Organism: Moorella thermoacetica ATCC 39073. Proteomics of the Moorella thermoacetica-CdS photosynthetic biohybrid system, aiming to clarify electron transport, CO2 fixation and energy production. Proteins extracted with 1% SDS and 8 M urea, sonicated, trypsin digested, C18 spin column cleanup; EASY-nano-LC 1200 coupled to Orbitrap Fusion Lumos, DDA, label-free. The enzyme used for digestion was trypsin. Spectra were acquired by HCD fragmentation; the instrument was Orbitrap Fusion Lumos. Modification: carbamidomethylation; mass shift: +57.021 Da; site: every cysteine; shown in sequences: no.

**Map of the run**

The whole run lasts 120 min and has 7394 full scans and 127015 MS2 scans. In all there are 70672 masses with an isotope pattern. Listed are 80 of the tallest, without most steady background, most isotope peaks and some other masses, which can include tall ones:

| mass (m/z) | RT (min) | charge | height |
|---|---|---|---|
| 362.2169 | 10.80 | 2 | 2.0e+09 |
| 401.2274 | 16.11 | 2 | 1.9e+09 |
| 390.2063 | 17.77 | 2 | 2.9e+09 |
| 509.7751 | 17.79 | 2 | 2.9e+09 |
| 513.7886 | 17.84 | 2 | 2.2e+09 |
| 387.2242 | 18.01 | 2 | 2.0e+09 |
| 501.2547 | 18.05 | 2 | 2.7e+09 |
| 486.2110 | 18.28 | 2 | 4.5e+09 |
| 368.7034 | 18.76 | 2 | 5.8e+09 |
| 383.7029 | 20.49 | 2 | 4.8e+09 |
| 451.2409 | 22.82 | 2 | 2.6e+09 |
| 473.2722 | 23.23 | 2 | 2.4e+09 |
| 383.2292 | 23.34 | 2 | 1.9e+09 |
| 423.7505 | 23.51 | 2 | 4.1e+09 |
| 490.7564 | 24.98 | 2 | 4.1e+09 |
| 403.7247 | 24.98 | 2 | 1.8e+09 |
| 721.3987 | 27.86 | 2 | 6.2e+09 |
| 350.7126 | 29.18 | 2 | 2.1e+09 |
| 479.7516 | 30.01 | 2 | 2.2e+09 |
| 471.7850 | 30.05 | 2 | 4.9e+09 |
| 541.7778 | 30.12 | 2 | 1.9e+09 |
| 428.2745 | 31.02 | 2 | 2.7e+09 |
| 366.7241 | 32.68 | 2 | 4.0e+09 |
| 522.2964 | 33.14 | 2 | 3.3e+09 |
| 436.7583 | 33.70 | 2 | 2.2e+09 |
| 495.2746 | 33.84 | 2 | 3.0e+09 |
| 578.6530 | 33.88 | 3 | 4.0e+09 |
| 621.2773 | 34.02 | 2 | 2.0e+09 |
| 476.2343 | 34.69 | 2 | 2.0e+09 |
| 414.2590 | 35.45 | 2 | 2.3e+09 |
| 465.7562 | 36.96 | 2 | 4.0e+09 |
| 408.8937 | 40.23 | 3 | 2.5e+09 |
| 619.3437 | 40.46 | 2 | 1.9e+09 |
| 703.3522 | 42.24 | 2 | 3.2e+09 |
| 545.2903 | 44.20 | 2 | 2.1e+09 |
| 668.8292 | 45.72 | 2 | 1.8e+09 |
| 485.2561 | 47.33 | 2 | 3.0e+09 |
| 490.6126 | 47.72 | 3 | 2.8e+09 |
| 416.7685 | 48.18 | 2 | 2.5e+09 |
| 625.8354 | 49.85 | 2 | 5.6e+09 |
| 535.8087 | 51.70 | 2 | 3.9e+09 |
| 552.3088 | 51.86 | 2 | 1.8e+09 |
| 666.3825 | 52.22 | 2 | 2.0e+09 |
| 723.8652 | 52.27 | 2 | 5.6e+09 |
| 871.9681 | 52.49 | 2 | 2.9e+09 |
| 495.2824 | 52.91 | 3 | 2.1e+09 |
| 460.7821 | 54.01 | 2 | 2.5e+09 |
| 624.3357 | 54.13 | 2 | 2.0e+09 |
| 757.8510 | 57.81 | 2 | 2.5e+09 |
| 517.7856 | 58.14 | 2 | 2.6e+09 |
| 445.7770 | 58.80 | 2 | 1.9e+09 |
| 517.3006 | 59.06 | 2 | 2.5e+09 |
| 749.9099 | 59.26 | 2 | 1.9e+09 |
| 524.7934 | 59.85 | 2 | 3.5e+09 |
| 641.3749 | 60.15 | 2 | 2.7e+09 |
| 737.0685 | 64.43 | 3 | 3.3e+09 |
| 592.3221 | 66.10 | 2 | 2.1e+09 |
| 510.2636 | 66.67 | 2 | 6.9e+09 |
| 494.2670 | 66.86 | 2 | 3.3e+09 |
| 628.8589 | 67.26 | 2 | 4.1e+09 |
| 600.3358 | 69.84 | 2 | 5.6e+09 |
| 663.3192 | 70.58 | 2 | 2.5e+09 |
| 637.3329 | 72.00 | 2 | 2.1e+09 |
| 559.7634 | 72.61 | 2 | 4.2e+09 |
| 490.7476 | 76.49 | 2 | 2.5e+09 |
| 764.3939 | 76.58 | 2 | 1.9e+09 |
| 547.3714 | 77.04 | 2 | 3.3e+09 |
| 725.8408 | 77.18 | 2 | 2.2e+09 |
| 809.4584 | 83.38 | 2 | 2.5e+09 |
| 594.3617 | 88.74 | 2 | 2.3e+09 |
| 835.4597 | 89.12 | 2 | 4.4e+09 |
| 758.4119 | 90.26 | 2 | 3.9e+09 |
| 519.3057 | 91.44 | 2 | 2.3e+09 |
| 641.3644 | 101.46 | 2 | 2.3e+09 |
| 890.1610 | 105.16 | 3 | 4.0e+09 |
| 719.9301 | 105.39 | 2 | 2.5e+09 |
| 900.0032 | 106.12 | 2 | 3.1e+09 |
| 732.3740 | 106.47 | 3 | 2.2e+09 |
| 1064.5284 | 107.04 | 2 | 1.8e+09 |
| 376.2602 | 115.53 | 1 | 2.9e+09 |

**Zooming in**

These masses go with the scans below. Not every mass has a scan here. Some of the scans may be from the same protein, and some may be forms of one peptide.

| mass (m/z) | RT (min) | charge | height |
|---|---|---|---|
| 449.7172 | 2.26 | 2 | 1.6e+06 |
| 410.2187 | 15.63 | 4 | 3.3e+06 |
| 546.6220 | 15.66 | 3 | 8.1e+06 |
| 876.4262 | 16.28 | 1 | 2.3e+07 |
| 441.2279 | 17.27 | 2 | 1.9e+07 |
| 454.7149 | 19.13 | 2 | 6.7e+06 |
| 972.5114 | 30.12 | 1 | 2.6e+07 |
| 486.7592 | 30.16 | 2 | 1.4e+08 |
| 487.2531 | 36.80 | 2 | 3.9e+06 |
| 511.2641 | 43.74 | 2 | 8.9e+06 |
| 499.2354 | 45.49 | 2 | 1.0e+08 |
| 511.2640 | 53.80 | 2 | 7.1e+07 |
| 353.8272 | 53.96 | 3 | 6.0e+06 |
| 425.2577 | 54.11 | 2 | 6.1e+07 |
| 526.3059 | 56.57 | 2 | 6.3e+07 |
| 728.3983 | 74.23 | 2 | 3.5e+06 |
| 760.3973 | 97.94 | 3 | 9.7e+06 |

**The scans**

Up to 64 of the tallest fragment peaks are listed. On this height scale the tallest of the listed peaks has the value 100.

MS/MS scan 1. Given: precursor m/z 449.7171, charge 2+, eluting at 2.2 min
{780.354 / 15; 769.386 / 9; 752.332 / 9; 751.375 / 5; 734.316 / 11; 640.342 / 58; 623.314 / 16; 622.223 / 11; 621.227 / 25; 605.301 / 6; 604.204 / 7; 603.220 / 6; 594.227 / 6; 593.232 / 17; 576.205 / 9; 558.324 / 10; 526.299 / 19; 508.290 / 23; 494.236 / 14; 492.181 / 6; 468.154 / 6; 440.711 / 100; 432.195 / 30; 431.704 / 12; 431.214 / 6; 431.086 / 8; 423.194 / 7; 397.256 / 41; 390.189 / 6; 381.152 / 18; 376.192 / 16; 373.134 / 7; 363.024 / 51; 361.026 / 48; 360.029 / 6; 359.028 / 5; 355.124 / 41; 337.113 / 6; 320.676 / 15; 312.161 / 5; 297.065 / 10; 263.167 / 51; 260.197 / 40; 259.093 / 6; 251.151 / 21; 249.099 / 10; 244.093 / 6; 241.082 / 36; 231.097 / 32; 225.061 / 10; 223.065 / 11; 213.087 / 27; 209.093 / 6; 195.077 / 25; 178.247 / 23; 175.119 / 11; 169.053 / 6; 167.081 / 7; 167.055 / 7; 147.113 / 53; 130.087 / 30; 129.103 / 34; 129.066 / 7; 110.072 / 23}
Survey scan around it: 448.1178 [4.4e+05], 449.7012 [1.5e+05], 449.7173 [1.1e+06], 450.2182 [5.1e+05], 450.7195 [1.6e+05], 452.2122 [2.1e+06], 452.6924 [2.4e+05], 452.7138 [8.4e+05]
Marked peaks: 110.072 -> immonium H | 129.103 -> y1-H2O | 130.087 -> y1-NH3 | 147.113 -> y1 | 231.097 -> a2 | 241.082 -> b2-H2O | 244.093 -> internal EN | 251.151 -> internal HL | 259.093 -> b2 | 260.197 -> y2 | 312.161 -> y5-NH3^2+ | 320.676 -> y5^2+ | 355.124 -> b3-H2O | 373.134 -> b3 | 376.192 -> y6-H2O^2+ | 381.152 -> internal NEH | 397.256 -> y3 | 440.711 -> prec-H2O^2+ | 494.236 -> internal NEHL | 508.290 -> y4-H2O | 526.299 -> y4 | 621.227 -> b5-H2O | 623.314 -> y5-NH3 | 640.342 -> y5 | 734.316 -> b6-H2O | 751.375 -> y6-H2O | 769.386 -> y6
Suggested sequence: EENEHLK
Reliability: 99%

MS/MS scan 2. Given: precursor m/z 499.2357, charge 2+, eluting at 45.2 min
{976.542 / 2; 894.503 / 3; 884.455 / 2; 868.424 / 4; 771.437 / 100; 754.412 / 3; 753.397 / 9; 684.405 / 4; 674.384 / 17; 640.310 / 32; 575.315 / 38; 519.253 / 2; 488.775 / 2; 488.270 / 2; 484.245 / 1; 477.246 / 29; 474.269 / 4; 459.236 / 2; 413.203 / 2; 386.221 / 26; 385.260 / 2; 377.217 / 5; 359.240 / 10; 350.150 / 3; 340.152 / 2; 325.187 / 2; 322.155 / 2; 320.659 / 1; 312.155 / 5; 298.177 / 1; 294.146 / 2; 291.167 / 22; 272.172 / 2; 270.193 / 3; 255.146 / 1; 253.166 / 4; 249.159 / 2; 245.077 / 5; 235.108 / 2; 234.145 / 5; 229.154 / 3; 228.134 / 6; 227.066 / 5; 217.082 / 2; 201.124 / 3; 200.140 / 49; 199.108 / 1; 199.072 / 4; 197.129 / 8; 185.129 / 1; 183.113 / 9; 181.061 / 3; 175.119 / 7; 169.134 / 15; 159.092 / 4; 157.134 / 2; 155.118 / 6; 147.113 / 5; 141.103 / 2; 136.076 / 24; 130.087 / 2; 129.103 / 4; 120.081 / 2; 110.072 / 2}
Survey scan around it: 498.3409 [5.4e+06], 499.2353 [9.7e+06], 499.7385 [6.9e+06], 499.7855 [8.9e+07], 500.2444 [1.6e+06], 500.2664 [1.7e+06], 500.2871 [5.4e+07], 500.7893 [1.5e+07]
Marked peaks: 129.103 -> y1-H2O | 130.087 -> y1-NH3 | 136.076 -> immonium Y | 147.113 -> y1 | 159.092 -> immonium W | 217.082 -> a2 | 227.066 -> b2-H2O | 234.145 -> y2 | 245.077 -> b2 | 291.167 -> y3 | 320.659 -> y5^2+ | 340.152 -> b3-H2O | 459.236 -> y4-H2O | 477.246 -> y4 | 640.310 -> y5 | 753.397 -> y6 | 868.424 -> y7
Suggested sequence: EDIYWGSK
Reliability: 99%
Likely interfering peptide: NLPVTDALR [z=2] - 175.119 -> y1 | 228.134 -> b2 | 325.187 -> b3 | 359.240 -> y3 | 474.269 -> y4 | 575.315 -> y5 | 674.384 -> y6 | 771.437 -> y7

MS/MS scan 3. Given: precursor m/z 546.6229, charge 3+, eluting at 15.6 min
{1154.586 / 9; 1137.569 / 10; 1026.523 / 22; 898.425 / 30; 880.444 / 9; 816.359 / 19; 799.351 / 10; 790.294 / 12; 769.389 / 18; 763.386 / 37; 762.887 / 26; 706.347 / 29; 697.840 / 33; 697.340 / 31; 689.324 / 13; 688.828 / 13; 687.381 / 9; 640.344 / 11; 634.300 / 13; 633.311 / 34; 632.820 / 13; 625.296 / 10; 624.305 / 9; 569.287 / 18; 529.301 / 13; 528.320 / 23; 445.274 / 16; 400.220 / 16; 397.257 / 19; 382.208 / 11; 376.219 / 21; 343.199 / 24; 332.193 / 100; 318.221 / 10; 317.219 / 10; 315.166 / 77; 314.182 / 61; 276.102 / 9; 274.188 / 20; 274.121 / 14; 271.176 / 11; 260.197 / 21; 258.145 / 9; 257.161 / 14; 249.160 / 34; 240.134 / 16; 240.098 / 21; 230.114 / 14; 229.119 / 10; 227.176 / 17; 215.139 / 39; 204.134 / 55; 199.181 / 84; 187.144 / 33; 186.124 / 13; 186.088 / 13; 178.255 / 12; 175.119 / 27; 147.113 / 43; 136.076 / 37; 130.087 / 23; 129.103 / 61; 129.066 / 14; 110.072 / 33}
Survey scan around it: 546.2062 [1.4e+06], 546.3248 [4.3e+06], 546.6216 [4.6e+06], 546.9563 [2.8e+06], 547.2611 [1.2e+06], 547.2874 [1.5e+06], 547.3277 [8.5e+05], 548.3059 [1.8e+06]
Against scan 1, this peptide measures about 739.43 Da heavier. Shared peaks include scan 1's y1, y2, y3, y5 and y6.
Marked peaks: 110.072 -> immonium H | 129.103 -> y1-H2O | 130.087 -> y1-NH3 | 147.113 -> y1 | 199.181 -> a2 | 227.176 -> b2 | 260.197 -> y2 | 397.257 -> y3 | 569.287 -> y9-NH3^2+ | 632.820 -> y10-H2O^2+ | 633.311 -> y10-NH3^2+ | 640.344 -> y5 | 697.340 -> y11-H2O^2+ | 697.840 -> y11-NH3^2+ | 706.347 -> y11^2+ | 762.887 -> y12^2+ | 763.386 -> y12^2+ 13C | 769.389 -> y6 | 898.425 -> y7 | 1026.523 -> y8 | 1154.586 -> y9
Suggested sequence: LLEQQKEENEHLK
Reliability: 99%

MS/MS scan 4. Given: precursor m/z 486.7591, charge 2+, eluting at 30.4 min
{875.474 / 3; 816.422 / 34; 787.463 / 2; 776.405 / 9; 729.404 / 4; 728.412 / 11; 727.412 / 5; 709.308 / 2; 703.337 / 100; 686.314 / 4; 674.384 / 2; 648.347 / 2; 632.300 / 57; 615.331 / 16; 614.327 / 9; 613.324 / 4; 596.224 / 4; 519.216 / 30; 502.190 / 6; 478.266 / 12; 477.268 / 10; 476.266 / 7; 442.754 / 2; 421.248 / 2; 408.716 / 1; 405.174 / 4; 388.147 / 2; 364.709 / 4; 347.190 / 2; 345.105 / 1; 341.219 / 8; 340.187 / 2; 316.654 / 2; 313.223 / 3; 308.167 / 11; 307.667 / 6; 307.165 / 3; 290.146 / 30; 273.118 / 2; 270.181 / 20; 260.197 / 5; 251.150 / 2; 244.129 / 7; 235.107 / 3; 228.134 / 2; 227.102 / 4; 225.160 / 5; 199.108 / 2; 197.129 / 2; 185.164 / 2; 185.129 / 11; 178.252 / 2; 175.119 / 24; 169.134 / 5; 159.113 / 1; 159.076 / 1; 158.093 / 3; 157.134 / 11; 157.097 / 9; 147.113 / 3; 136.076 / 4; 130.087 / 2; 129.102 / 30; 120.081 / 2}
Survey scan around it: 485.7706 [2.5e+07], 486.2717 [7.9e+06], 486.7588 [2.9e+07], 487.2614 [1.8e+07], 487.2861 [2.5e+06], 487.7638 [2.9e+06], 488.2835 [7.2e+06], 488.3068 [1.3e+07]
Marked peaks: 129.102 -> a2 | 157.097 -> b2 | 157.134 -> internal IA-CO | 158.093 -> y1-NH3 | 175.119 -> y1 | 185.129 -> internal IA | 228.134 -> internal IN | 270.181 -> b3 | 273.118 -> y2-NH3 | 290.146 -> y2 | 313.223 -> a4 | 316.654 -> y5^2+ | 341.219 -> b4 | 345.105 -> internal NDD | 388.147 -> y3-NH3 | 405.174 -> y3 | 408.716 -> y7^2+ | 502.190 -> y4-NH3 | 519.216 -> y4 | 632.300 -> y5 | 686.314 -> y6-NH3 | 703.337 -> y6 | 816.422 -> y7
Suggested sequence: GVIAINDDR
Reliability: 99%

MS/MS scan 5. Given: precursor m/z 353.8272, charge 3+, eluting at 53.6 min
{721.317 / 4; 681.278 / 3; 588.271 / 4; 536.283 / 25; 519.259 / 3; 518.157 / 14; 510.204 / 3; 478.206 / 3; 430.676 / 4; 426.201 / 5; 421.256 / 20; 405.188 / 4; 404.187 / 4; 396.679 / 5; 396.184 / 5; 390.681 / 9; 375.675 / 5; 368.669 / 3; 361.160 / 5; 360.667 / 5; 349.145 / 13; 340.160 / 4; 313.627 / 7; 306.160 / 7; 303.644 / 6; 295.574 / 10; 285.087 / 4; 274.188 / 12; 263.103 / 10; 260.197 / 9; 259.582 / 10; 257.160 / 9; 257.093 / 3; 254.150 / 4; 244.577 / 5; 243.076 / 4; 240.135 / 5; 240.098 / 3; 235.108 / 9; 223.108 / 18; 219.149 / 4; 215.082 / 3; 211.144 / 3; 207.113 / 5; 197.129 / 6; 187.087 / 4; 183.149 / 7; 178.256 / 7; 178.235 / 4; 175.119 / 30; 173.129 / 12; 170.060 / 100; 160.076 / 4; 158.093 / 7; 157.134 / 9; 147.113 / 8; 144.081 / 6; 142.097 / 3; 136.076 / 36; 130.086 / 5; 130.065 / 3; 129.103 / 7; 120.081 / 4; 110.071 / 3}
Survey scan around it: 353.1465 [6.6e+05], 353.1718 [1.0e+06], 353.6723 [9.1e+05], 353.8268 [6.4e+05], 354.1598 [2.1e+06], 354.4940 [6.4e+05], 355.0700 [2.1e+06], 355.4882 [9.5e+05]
Marked peaks: 129.103 -> y1-H2O | 130.086 -> y1-NH3 | 136.076 -> immonium Y | 147.113 -> y1 | 223.108 -> a2 | 260.197 -> y2 | 303.644 -> y5-NH3^2+ | 360.667 -> y6-H2O^2+ | 361.160 -> y6-NH3^2+ | 396.184 -> y7-H2O^2+ | 396.679 -> y7-NH3^2+ | 405.188 -> y7^2+ | 478.206 -> y8-NH3^2+ | 721.317 -> y6-NH3
Suggested sequence: SYADDLPLK + a calcium ion in place of two protons (+37.947 Da) (site open)
Reliability: 30%

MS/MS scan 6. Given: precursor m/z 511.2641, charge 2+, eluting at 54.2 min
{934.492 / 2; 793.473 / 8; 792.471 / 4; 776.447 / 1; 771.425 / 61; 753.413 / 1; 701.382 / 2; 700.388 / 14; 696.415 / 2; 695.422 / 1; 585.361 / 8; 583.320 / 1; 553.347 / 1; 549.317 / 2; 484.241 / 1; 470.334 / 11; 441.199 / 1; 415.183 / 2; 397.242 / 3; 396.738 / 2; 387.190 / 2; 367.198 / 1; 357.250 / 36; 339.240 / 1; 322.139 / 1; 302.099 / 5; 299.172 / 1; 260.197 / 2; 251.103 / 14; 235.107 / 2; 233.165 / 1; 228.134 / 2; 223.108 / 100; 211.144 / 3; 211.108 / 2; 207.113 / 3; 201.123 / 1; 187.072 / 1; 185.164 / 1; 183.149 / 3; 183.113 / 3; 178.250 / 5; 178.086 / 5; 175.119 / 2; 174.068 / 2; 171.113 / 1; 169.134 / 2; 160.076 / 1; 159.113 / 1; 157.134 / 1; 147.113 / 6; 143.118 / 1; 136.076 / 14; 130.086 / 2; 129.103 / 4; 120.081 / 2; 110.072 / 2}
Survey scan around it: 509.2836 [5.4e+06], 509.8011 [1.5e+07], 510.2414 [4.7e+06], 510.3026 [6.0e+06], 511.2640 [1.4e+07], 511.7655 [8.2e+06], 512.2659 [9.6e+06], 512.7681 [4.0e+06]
Marked peaks: 129.103 -> y1-H2O | 130.086 -> y1-NH3 | 136.076 -> immonium Y | 147.113 -> y1 | 183.149 -> internal LP-CO | 187.072 -> internal AD | 207.113 -> internal YA-CO | 211.144 -> internal LP | 223.108 -> a2 | 235.107 -> internal YA | 251.103 -> b2 | 260.197 -> y2 | 302.099 -> internal ADD | 322.139 -> b3 | 339.240 -> y3-H2O | 357.250 -> y3 | 415.183 -> internal ADDL | 441.199 -> internal DDLP | 470.334 -> y4 | 585.361 -> y5 | 700.388 -> y6 | 753.413 -> y7-H2O | 771.425 -> y7 | 934.492 -> y8
Suggested sequence: SYADDLPLK
Reliability: 99%

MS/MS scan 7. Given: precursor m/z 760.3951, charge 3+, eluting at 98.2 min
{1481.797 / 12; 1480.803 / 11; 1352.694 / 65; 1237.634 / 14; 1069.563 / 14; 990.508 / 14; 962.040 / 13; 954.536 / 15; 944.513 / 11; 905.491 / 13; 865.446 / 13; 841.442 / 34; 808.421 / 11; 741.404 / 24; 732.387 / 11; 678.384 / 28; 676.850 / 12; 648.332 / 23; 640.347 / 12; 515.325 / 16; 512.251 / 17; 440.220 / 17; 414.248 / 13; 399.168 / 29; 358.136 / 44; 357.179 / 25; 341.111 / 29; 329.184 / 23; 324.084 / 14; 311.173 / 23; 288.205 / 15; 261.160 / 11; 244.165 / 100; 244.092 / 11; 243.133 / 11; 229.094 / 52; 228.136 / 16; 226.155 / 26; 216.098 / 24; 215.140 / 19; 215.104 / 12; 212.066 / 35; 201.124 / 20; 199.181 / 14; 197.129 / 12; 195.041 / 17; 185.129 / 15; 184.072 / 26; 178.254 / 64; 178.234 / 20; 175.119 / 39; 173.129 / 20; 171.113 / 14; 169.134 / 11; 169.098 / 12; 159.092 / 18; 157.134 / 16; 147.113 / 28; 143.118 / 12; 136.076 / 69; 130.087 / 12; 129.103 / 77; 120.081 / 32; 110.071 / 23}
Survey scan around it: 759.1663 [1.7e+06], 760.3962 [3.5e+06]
Marked peaks: 129.103 -> y1-H2O | 130.087 -> y1-NH3 | 136.076 -> immonium Y | 147.113 -> y1 | 159.092 -> immonium W | 173.129 -> internal SL-CO | 197.129 -> internal TI-H2O | 201.124 -> internal SL | 212.066 -> b2-NH3 | 215.140 -> internal TI | 216.098 -> internal NT | 226.155 -> y2-H2O | 228.136 -> internal LN | 229.094 -> b2 | 243.133 -> internal EL | 244.092 -> internal NE | 244.165 -> y2 | 311.173 -> internal LNT-H2O | 329.184 -> internal LNT | 341.111 -> b3-NH3 | 357.179 -> internal NEL | 358.136 -> b3 | 399.168 -> internal PWD | 440.220 -> internal IYY | 512.251 -> internal PWDI | 515.325 -> y5 | 676.850 -> y11^2+ | 678.384 -> y6 | 732.387 -> y12-NH3^2+ | 841.442 -> y7 | 954.536 -> y8 | 1069.563 -> y9 | 1237.634 -> y10-H2O | 1352.694 -> y11 | 1480.803 -> y12 | 1481.797 -> y12 13C
Suggested sequence: NNELNTIKPWDIYYASLPK
Reliability: 99%

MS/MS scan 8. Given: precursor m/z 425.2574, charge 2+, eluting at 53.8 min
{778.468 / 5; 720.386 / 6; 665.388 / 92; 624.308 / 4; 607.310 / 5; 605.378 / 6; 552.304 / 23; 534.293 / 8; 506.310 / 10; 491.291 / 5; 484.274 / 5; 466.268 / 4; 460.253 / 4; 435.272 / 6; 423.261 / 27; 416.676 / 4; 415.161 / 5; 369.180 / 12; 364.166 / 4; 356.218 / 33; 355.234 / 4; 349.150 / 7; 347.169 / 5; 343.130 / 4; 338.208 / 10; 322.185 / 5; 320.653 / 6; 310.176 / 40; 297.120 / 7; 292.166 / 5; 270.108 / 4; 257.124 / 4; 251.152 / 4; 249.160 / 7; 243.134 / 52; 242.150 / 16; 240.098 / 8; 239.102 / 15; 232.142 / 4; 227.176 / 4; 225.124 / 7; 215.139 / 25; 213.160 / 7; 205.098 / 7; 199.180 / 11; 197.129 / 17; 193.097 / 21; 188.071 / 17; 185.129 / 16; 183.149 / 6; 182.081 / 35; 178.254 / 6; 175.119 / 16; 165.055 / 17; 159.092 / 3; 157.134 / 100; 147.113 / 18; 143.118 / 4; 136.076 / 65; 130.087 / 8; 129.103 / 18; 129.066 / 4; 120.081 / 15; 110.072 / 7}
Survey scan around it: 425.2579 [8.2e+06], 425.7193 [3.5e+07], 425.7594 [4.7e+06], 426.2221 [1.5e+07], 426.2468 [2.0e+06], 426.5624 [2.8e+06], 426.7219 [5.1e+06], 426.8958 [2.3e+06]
Marked peaks: 129.103 -> y1-H2O | 130.087 -> y1-NH3 | 136.076 -> immonium Y | 147.113 -> y1 | 157.134 -> a2 | 185.129 -> b2 | 199.180 -> internal IL-CO | 215.139 -> internal LE-CO | 225.124 -> internal LE-H2O | 227.176 -> internal IL | 243.134 -> internal LE | 292.166 -> y2-H2O | 310.176 -> y2 | 338.208 -> internal ILE-H2O | 356.218 -> internal ILE | 423.261 -> y3 | 534.293 -> y4-H2O | 552.304 -> y4 | 665.388 -> y5 | 778.468 -> y6
Suggested sequence: AILELYK
Reliability: 99%

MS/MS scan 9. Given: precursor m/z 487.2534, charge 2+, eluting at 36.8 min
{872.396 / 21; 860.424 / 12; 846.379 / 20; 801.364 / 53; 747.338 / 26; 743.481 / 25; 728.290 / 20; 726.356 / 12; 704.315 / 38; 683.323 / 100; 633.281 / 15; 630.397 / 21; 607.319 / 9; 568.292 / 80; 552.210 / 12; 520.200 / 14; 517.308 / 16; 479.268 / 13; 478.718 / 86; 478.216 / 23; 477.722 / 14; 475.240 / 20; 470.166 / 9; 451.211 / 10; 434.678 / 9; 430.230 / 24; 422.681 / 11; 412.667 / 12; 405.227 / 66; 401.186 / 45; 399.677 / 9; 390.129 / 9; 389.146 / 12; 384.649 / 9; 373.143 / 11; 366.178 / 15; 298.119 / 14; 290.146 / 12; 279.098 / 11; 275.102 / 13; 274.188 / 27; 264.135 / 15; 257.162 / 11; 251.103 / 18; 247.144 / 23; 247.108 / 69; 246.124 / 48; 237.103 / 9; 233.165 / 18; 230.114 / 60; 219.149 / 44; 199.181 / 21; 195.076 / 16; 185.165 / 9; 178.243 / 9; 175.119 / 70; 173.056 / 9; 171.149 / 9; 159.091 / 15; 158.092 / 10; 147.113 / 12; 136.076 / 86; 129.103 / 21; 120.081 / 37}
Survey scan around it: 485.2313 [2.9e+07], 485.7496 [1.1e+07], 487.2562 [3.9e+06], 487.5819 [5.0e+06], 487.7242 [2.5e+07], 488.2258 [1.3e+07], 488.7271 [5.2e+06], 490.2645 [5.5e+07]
Against scan 4, the neutral mass is about 0.99 Da heavier. The peaks in common include that scan's y1 and y2. Moved by the same mass: that scan's y4 to 520.200, y5 to 633.281, y6 to 704.315.
Marked peaks: 129.103 -> a2 | 158.092 -> y1-NH3 | 175.119 -> y1 | 290.146 -> y2 | 520.200 -> y4 | 633.281 -> y5 | 704.315 -> y6
Suggested sequence: GVIAIN(deam)DDR
Reliability: 75%

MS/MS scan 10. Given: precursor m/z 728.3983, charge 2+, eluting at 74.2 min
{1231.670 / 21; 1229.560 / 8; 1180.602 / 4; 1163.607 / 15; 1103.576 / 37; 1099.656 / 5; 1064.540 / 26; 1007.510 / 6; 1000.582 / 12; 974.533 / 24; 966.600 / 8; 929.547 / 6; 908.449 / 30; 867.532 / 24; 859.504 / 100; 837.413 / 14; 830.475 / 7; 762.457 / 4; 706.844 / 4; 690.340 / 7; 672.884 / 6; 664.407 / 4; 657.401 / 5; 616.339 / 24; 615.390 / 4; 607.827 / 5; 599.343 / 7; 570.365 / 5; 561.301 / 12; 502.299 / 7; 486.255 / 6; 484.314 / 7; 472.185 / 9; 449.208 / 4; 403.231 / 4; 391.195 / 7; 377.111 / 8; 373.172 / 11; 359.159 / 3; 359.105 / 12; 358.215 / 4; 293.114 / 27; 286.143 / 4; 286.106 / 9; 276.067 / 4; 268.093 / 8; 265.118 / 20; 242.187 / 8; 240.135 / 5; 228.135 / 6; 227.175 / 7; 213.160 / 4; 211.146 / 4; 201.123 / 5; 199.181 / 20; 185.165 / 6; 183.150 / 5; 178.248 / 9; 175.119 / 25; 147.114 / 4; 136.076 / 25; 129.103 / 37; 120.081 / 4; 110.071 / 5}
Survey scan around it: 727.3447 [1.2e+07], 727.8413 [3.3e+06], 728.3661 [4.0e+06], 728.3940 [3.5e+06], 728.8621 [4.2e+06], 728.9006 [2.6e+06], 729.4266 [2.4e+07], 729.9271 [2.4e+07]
Marked peaks: 129.103 -> y1-H2O | 147.114 -> y1 | 276.067 -> b2 | 359.105 -> b3-H2O | 377.111 -> b3 | 472.185 -> b4-H2O | 570.365 -> y6 | 657.401 -> y7 | 867.532 -> y9 | 966.600 -> y10
Suggested sequence: DCTIVPISGPVIGK
Reliability: 90%
Likely interfering peptide: YEVGVAFEGISER [z=2] - 175.119 -> y1 | 293.114 -> b2 | 391.195 -> y3 | 449.208 -> b4 | 561.301 -> y5 | 837.413 -> y7 | 908.449 -> y8 | 1064.540 -> y10 | 1163.607 -> y11

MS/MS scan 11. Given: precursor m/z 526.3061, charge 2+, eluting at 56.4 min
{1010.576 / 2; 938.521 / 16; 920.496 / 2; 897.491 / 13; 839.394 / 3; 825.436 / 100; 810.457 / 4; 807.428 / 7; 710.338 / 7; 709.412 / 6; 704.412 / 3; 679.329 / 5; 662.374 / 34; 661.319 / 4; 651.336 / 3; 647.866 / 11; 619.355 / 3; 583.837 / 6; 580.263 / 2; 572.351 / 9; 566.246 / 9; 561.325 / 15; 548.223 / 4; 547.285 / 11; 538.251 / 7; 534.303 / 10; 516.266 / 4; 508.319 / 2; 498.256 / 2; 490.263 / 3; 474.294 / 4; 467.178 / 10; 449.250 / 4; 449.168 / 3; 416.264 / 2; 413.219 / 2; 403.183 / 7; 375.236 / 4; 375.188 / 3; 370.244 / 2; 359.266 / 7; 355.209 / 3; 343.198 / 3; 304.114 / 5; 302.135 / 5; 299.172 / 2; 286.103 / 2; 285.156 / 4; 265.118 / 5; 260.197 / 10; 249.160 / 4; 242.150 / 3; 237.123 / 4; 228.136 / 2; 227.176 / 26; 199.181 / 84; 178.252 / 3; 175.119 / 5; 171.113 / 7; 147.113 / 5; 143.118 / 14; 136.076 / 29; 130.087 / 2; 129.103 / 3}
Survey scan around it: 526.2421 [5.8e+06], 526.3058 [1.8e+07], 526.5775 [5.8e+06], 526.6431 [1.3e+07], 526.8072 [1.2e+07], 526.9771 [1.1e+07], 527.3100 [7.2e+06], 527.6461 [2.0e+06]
Marked peaks: 129.103 -> y1-H2O | 130.087 -> y1-NH3 | 136.076 -> immonium Y | 147.113 -> y1 | 199.181 -> a2 | 227.176 -> b2 | 237.123 -> internal YT-CO | 260.197 -> y2 | 265.118 -> internal YT | 286.103 -> internal TSD-H2O | 302.135 -> internal SDV | 304.114 -> internal TSD | 359.266 -> y3 | 403.183 -> internal TSDV | 413.219 -> y7^2+ | 467.178 -> internal YTSD | 474.294 -> y4 | 561.325 -> y5 | 662.374 -> y6 | 807.428 -> y7-H2O | 825.436 -> y7 | 938.521 -> y8
Suggested sequence: LLYTSDVLK
Reliability: 99%
Likely interfering peptide: GIIGAVGISTHGVAAVR [z=3] - 171.113 -> b2 | 175.119 -> y1 | 416.264 -> y4 | 572.351 -> y6 | 709.412 -> y7 | 810.457 -> y8 | 897.491 -> y9 | 1010.576 -> y10

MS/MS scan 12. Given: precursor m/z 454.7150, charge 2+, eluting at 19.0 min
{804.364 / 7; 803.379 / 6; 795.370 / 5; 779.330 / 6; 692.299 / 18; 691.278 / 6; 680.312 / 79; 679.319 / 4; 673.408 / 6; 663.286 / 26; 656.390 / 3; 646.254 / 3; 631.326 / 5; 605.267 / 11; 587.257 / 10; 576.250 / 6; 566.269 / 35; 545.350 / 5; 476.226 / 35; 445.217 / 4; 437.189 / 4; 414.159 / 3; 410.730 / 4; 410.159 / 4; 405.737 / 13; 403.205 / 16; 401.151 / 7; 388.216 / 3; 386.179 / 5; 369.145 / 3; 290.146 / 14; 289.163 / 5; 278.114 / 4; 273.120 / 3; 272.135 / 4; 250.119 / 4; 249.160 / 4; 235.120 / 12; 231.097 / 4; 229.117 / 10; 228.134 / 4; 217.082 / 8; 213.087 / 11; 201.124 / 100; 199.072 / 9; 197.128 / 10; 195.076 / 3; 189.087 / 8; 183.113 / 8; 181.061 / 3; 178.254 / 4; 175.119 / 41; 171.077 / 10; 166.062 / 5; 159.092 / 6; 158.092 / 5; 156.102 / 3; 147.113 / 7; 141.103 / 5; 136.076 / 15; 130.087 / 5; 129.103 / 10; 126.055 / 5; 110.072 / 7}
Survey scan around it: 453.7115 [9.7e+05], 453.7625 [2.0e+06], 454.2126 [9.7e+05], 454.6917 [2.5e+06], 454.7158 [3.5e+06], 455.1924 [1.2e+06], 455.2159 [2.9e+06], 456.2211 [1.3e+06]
Marked peaks: 136.076 -> immonium Y | 158.092 -> y1-NH3 | 175.119 -> y1 | 201.124 -> a2 | 228.134 -> internal LN | 229.117 -> b2 | 250.119 -> internal NY-CO | 272.135 -> y2-NH3 | 278.114 -> internal NY | 289.163 -> y2 | 386.179 -> y3-NH3 | 403.205 -> y3 | 566.269 -> y4 | 663.286 -> y5-NH3 | 680.312 -> y5
Suggested sequence: DLNYNNR
Reliability: 99%
Likely interfering peptide: ESSEWDR [z=2] - 217.082 -> b2 | 290.146 -> y2 | 476.226 -> y3 | 605.267 -> y4 | 692.299 -> y5 | 779.330 -> y6

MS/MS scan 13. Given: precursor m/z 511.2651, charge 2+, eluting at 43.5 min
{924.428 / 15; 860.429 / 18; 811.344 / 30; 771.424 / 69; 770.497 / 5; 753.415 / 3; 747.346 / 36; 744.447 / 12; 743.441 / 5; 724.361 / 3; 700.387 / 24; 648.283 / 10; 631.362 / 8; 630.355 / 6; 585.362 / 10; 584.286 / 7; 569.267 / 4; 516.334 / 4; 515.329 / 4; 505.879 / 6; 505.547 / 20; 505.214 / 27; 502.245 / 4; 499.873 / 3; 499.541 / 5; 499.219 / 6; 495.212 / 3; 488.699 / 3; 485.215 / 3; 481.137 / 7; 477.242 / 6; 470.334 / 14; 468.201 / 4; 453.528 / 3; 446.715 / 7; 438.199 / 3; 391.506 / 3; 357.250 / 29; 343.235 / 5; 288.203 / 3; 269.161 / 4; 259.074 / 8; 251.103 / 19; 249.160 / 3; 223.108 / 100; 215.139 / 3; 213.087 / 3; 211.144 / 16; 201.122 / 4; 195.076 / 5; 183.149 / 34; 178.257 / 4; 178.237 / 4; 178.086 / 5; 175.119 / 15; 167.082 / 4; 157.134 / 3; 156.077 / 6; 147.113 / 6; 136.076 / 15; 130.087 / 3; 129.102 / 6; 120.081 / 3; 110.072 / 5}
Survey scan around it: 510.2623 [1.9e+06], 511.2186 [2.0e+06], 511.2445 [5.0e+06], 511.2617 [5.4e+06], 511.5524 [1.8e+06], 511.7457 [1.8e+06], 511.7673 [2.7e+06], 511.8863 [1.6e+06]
Same precursor as scan 6, but 11 min earlier. Recurring here: scan 6's b2, y1, y3, y4, y5, y6 and y7.
Marked peaks: 129.102 -> y1-H2O | 130.087 -> y1-NH3 | 136.076 -> immonium Y | 147.113 -> y1 | 183.149 -> internal LP-CO | 211.144 -> internal LP | 223.108 -> a2 | 251.103 -> b2 | 357.250 -> y3 | 470.334 -> y4 | 585.362 -> y5 | 700.387 -> y6 | 753.415 -> y7-H2O | 771.424 -> y7
Suggested sequence: SYADDLPLK
Reliability: 99%

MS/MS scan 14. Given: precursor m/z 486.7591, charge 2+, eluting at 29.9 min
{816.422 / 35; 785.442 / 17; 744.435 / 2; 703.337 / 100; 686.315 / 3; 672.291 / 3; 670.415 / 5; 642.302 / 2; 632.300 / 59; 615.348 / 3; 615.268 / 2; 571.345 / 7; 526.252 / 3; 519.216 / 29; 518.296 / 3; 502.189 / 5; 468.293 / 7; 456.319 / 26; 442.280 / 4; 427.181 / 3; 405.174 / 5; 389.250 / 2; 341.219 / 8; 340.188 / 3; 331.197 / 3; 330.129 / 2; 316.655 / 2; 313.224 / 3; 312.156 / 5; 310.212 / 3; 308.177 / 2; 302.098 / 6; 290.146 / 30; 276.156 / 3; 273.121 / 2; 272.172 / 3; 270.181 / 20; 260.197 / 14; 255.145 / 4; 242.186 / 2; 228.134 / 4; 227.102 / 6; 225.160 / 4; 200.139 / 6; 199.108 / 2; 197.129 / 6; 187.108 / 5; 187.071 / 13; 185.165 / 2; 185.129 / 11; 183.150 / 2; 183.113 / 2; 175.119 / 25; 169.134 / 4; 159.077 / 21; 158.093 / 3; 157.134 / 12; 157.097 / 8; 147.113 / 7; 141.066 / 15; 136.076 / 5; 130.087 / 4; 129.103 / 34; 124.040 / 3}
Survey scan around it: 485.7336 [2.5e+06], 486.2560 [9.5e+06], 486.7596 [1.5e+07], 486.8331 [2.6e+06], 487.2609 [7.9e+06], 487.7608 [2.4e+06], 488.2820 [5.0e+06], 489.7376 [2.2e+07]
The same precursor as scan 4 and at about the same time. Recurring here: scan 4's y1, y2, y3, y4, y5, y5^2+, y6 and y7.
Marked peaks: 129.103 -> a2 | 157.097 -> b2 | 157.134 -> internal IA-CO | 158.093 -> y1-NH3 | 175.119 -> y1 | 185.129 -> internal IA | 200.139 -> internal IN-CO | 228.134 -> internal IN | 242.186 -> a3 | 270.181 -> b3 | 273.121 -> y2-NH3 | 290.146 -> y2 | 313.224 -> a4 | 316.655 -> y5^2+ | 341.219 -> b4 | 405.174 -> y3 | 502.189 -> y4-NH3 | 519.216 -> y4 | 615.268 -> y5-NH3 | 632.300 -> y5 | 686.315 -> y6-NH3 | 703.337 -> y6 | 816.422 -> y7
Suggested sequence: GVIAINDDR
Reliability: 99%
Likely interfering peptide: QREEELGPETLR [z=3] - 389.250 -> y3 | 518.296 -> y4 | 615.348 -> y5 | 672.291 -> b5

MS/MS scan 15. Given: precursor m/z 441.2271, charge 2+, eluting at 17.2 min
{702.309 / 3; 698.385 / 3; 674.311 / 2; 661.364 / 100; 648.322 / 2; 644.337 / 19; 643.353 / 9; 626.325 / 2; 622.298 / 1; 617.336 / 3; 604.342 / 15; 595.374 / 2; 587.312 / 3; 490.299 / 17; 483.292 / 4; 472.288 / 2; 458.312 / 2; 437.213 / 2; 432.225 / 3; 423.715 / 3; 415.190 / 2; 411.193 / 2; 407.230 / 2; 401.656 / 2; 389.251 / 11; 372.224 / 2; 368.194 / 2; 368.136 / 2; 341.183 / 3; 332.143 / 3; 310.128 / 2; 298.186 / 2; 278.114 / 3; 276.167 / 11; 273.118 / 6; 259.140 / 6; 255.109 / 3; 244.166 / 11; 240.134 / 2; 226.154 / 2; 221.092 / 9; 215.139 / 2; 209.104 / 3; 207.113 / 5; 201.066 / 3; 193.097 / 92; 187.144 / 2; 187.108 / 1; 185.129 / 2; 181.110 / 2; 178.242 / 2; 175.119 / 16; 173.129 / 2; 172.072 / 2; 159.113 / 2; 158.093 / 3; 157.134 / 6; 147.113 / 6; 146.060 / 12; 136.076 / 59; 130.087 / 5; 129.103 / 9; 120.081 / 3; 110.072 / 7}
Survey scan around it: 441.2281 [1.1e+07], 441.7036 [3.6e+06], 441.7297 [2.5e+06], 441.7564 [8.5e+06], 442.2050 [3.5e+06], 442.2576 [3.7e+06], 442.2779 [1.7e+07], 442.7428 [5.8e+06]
Marked peaks: 136.076 -> immonium Y | 158.093 -> y1-NH3 | 172.072 -> internal GN | 175.119 -> y1 | 187.144 -> internal TI-CO | 193.097 -> a2 | 215.139 -> internal TI | 221.092 -> b2 | 255.109 -> internal GNT-H2O | 259.140 -> y2-NH3 | 273.118 -> internal GNT | 276.167 -> y2 | 278.114 -> b3 | 372.224 -> y3-NH3 | 389.251 -> y3 | 432.225 -> prec-H2O^2+ | 472.288 -> y4-H2O | 490.299 -> y4 | 587.312 -> y5-NH3 | 604.342 -> y5 | 643.353 -> y6-H2O | 644.337 -> y6-NH3 | 661.364 -> y6
Suggested sequence: GYGNTITR
Reliability: 99%

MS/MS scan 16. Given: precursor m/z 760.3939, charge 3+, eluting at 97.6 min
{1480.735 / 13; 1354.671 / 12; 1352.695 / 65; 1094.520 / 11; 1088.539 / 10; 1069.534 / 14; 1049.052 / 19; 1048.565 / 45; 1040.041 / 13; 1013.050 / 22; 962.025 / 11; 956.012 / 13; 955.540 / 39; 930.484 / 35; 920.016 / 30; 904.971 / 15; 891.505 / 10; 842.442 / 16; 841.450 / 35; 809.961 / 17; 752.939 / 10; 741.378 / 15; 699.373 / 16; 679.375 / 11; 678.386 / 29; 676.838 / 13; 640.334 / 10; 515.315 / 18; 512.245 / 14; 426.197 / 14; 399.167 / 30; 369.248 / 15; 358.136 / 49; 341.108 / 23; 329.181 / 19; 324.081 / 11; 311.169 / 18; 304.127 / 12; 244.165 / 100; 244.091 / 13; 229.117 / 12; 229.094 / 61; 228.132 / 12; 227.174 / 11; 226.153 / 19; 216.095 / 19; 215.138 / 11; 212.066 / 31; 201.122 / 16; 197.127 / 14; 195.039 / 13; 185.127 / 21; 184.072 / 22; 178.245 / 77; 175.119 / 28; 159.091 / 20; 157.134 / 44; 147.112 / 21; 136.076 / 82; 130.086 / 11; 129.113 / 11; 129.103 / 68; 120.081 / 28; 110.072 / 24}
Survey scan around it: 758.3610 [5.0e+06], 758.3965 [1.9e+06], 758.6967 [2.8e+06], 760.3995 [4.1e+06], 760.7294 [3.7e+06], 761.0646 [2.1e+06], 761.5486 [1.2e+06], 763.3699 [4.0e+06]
The same precursor as scan 7. The peaks in common include scan 7's b3, y1, y2, y5, y6, y7, y11 and y11^2+.
Marked peaks: 129.103 -> y1-H2O | 130.086 -> y1-NH3 | 136.076 -> immonium Y | 147.112 -> y1 | 159.091 -> immonium W | 212.066 -> b2-NH3 | 226.153 -> y2-H2O | 229.094 -> b2 | 244.165 -> y2 | 311.169 -> internal LNT-H2O | 329.181 -> internal LNT | 341.108 -> b3-NH3 | 358.136 -> b3 | 399.167 -> internal PWD | 515.315 -> y5 | 676.838 -> y11^2+ | 678.386 -> y6 | 841.450 -> y7 | 904.971 -> y15^2+ | 1352.695 -> y11
Suggested sequence: NNELNTIKPWDIYYASLPK
Reliability: 99%

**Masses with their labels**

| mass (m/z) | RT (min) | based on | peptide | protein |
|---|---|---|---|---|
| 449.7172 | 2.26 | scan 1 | EENEHLK | Uncharacterized protein (Q2RLN7) |
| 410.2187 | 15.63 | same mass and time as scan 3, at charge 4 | LLEQQKEENEHLK | Uncharacterized protein (Q2RLN7) |
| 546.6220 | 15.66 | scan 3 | LLEQQKEENEHLK | Uncharacterized protein (Q2RLN7) |
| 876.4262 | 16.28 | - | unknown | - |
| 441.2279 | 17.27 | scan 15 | GYGNTITR | Uncharacterized protein (Q2RLN7) |
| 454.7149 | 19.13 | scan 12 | DLNYNNR | Uncharacterized protein (Q2RLN7) |
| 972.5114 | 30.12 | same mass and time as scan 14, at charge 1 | GVIAINDDR | mtaD |
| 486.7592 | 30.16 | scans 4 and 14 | GVIAINDDR | mtaD |
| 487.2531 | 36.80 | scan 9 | GVIAIN(deam)DDR (uncertain) | mtaD, if the peptide is right |
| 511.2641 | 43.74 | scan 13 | SYADDLPLK | mtaD |
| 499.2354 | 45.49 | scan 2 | EDIYWGSK | mtaD |
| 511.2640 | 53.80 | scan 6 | SYADDLPLK | mtaD |
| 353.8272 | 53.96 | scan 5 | SYADDLPLK with a calcium ion in place of two protons (+37.947 Da) (unlocalised) (only a guess) | mtaD, if the peptide is right |
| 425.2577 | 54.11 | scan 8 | AILELYK | Uncharacterized protein (Q2RLN7) |
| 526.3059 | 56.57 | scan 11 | LLYTSDVLK | Uncharacterized protein (Q2RLN7) |
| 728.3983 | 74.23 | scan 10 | DCTIVPISGPVIGK | mtaD |
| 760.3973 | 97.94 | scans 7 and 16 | NNELNTIKPWDIYYASLPK | Uncharacterized protein (Q2RLN7) |

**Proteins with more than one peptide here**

- Scans 1, 3, 7, 8, 11, 12, 15 and 16: 7 peptides of Uncharacterized protein (Moth_0318, Q2RLN7). These scans cover residues 7-13, 26-33, 62-93, 111-117 and 120-128 of its 165 residues.
- Scans 2, 4, 6, 10, 13 and 14: 4 peptides of 5-methylthioadenosine/S-adenosylhomocysteine deaminase (mtaD, Q2RJW1). These scans cover residues 8-30, 75-83 and 100-107 of its 428 residues. Scans 5 and 9 may belong here too.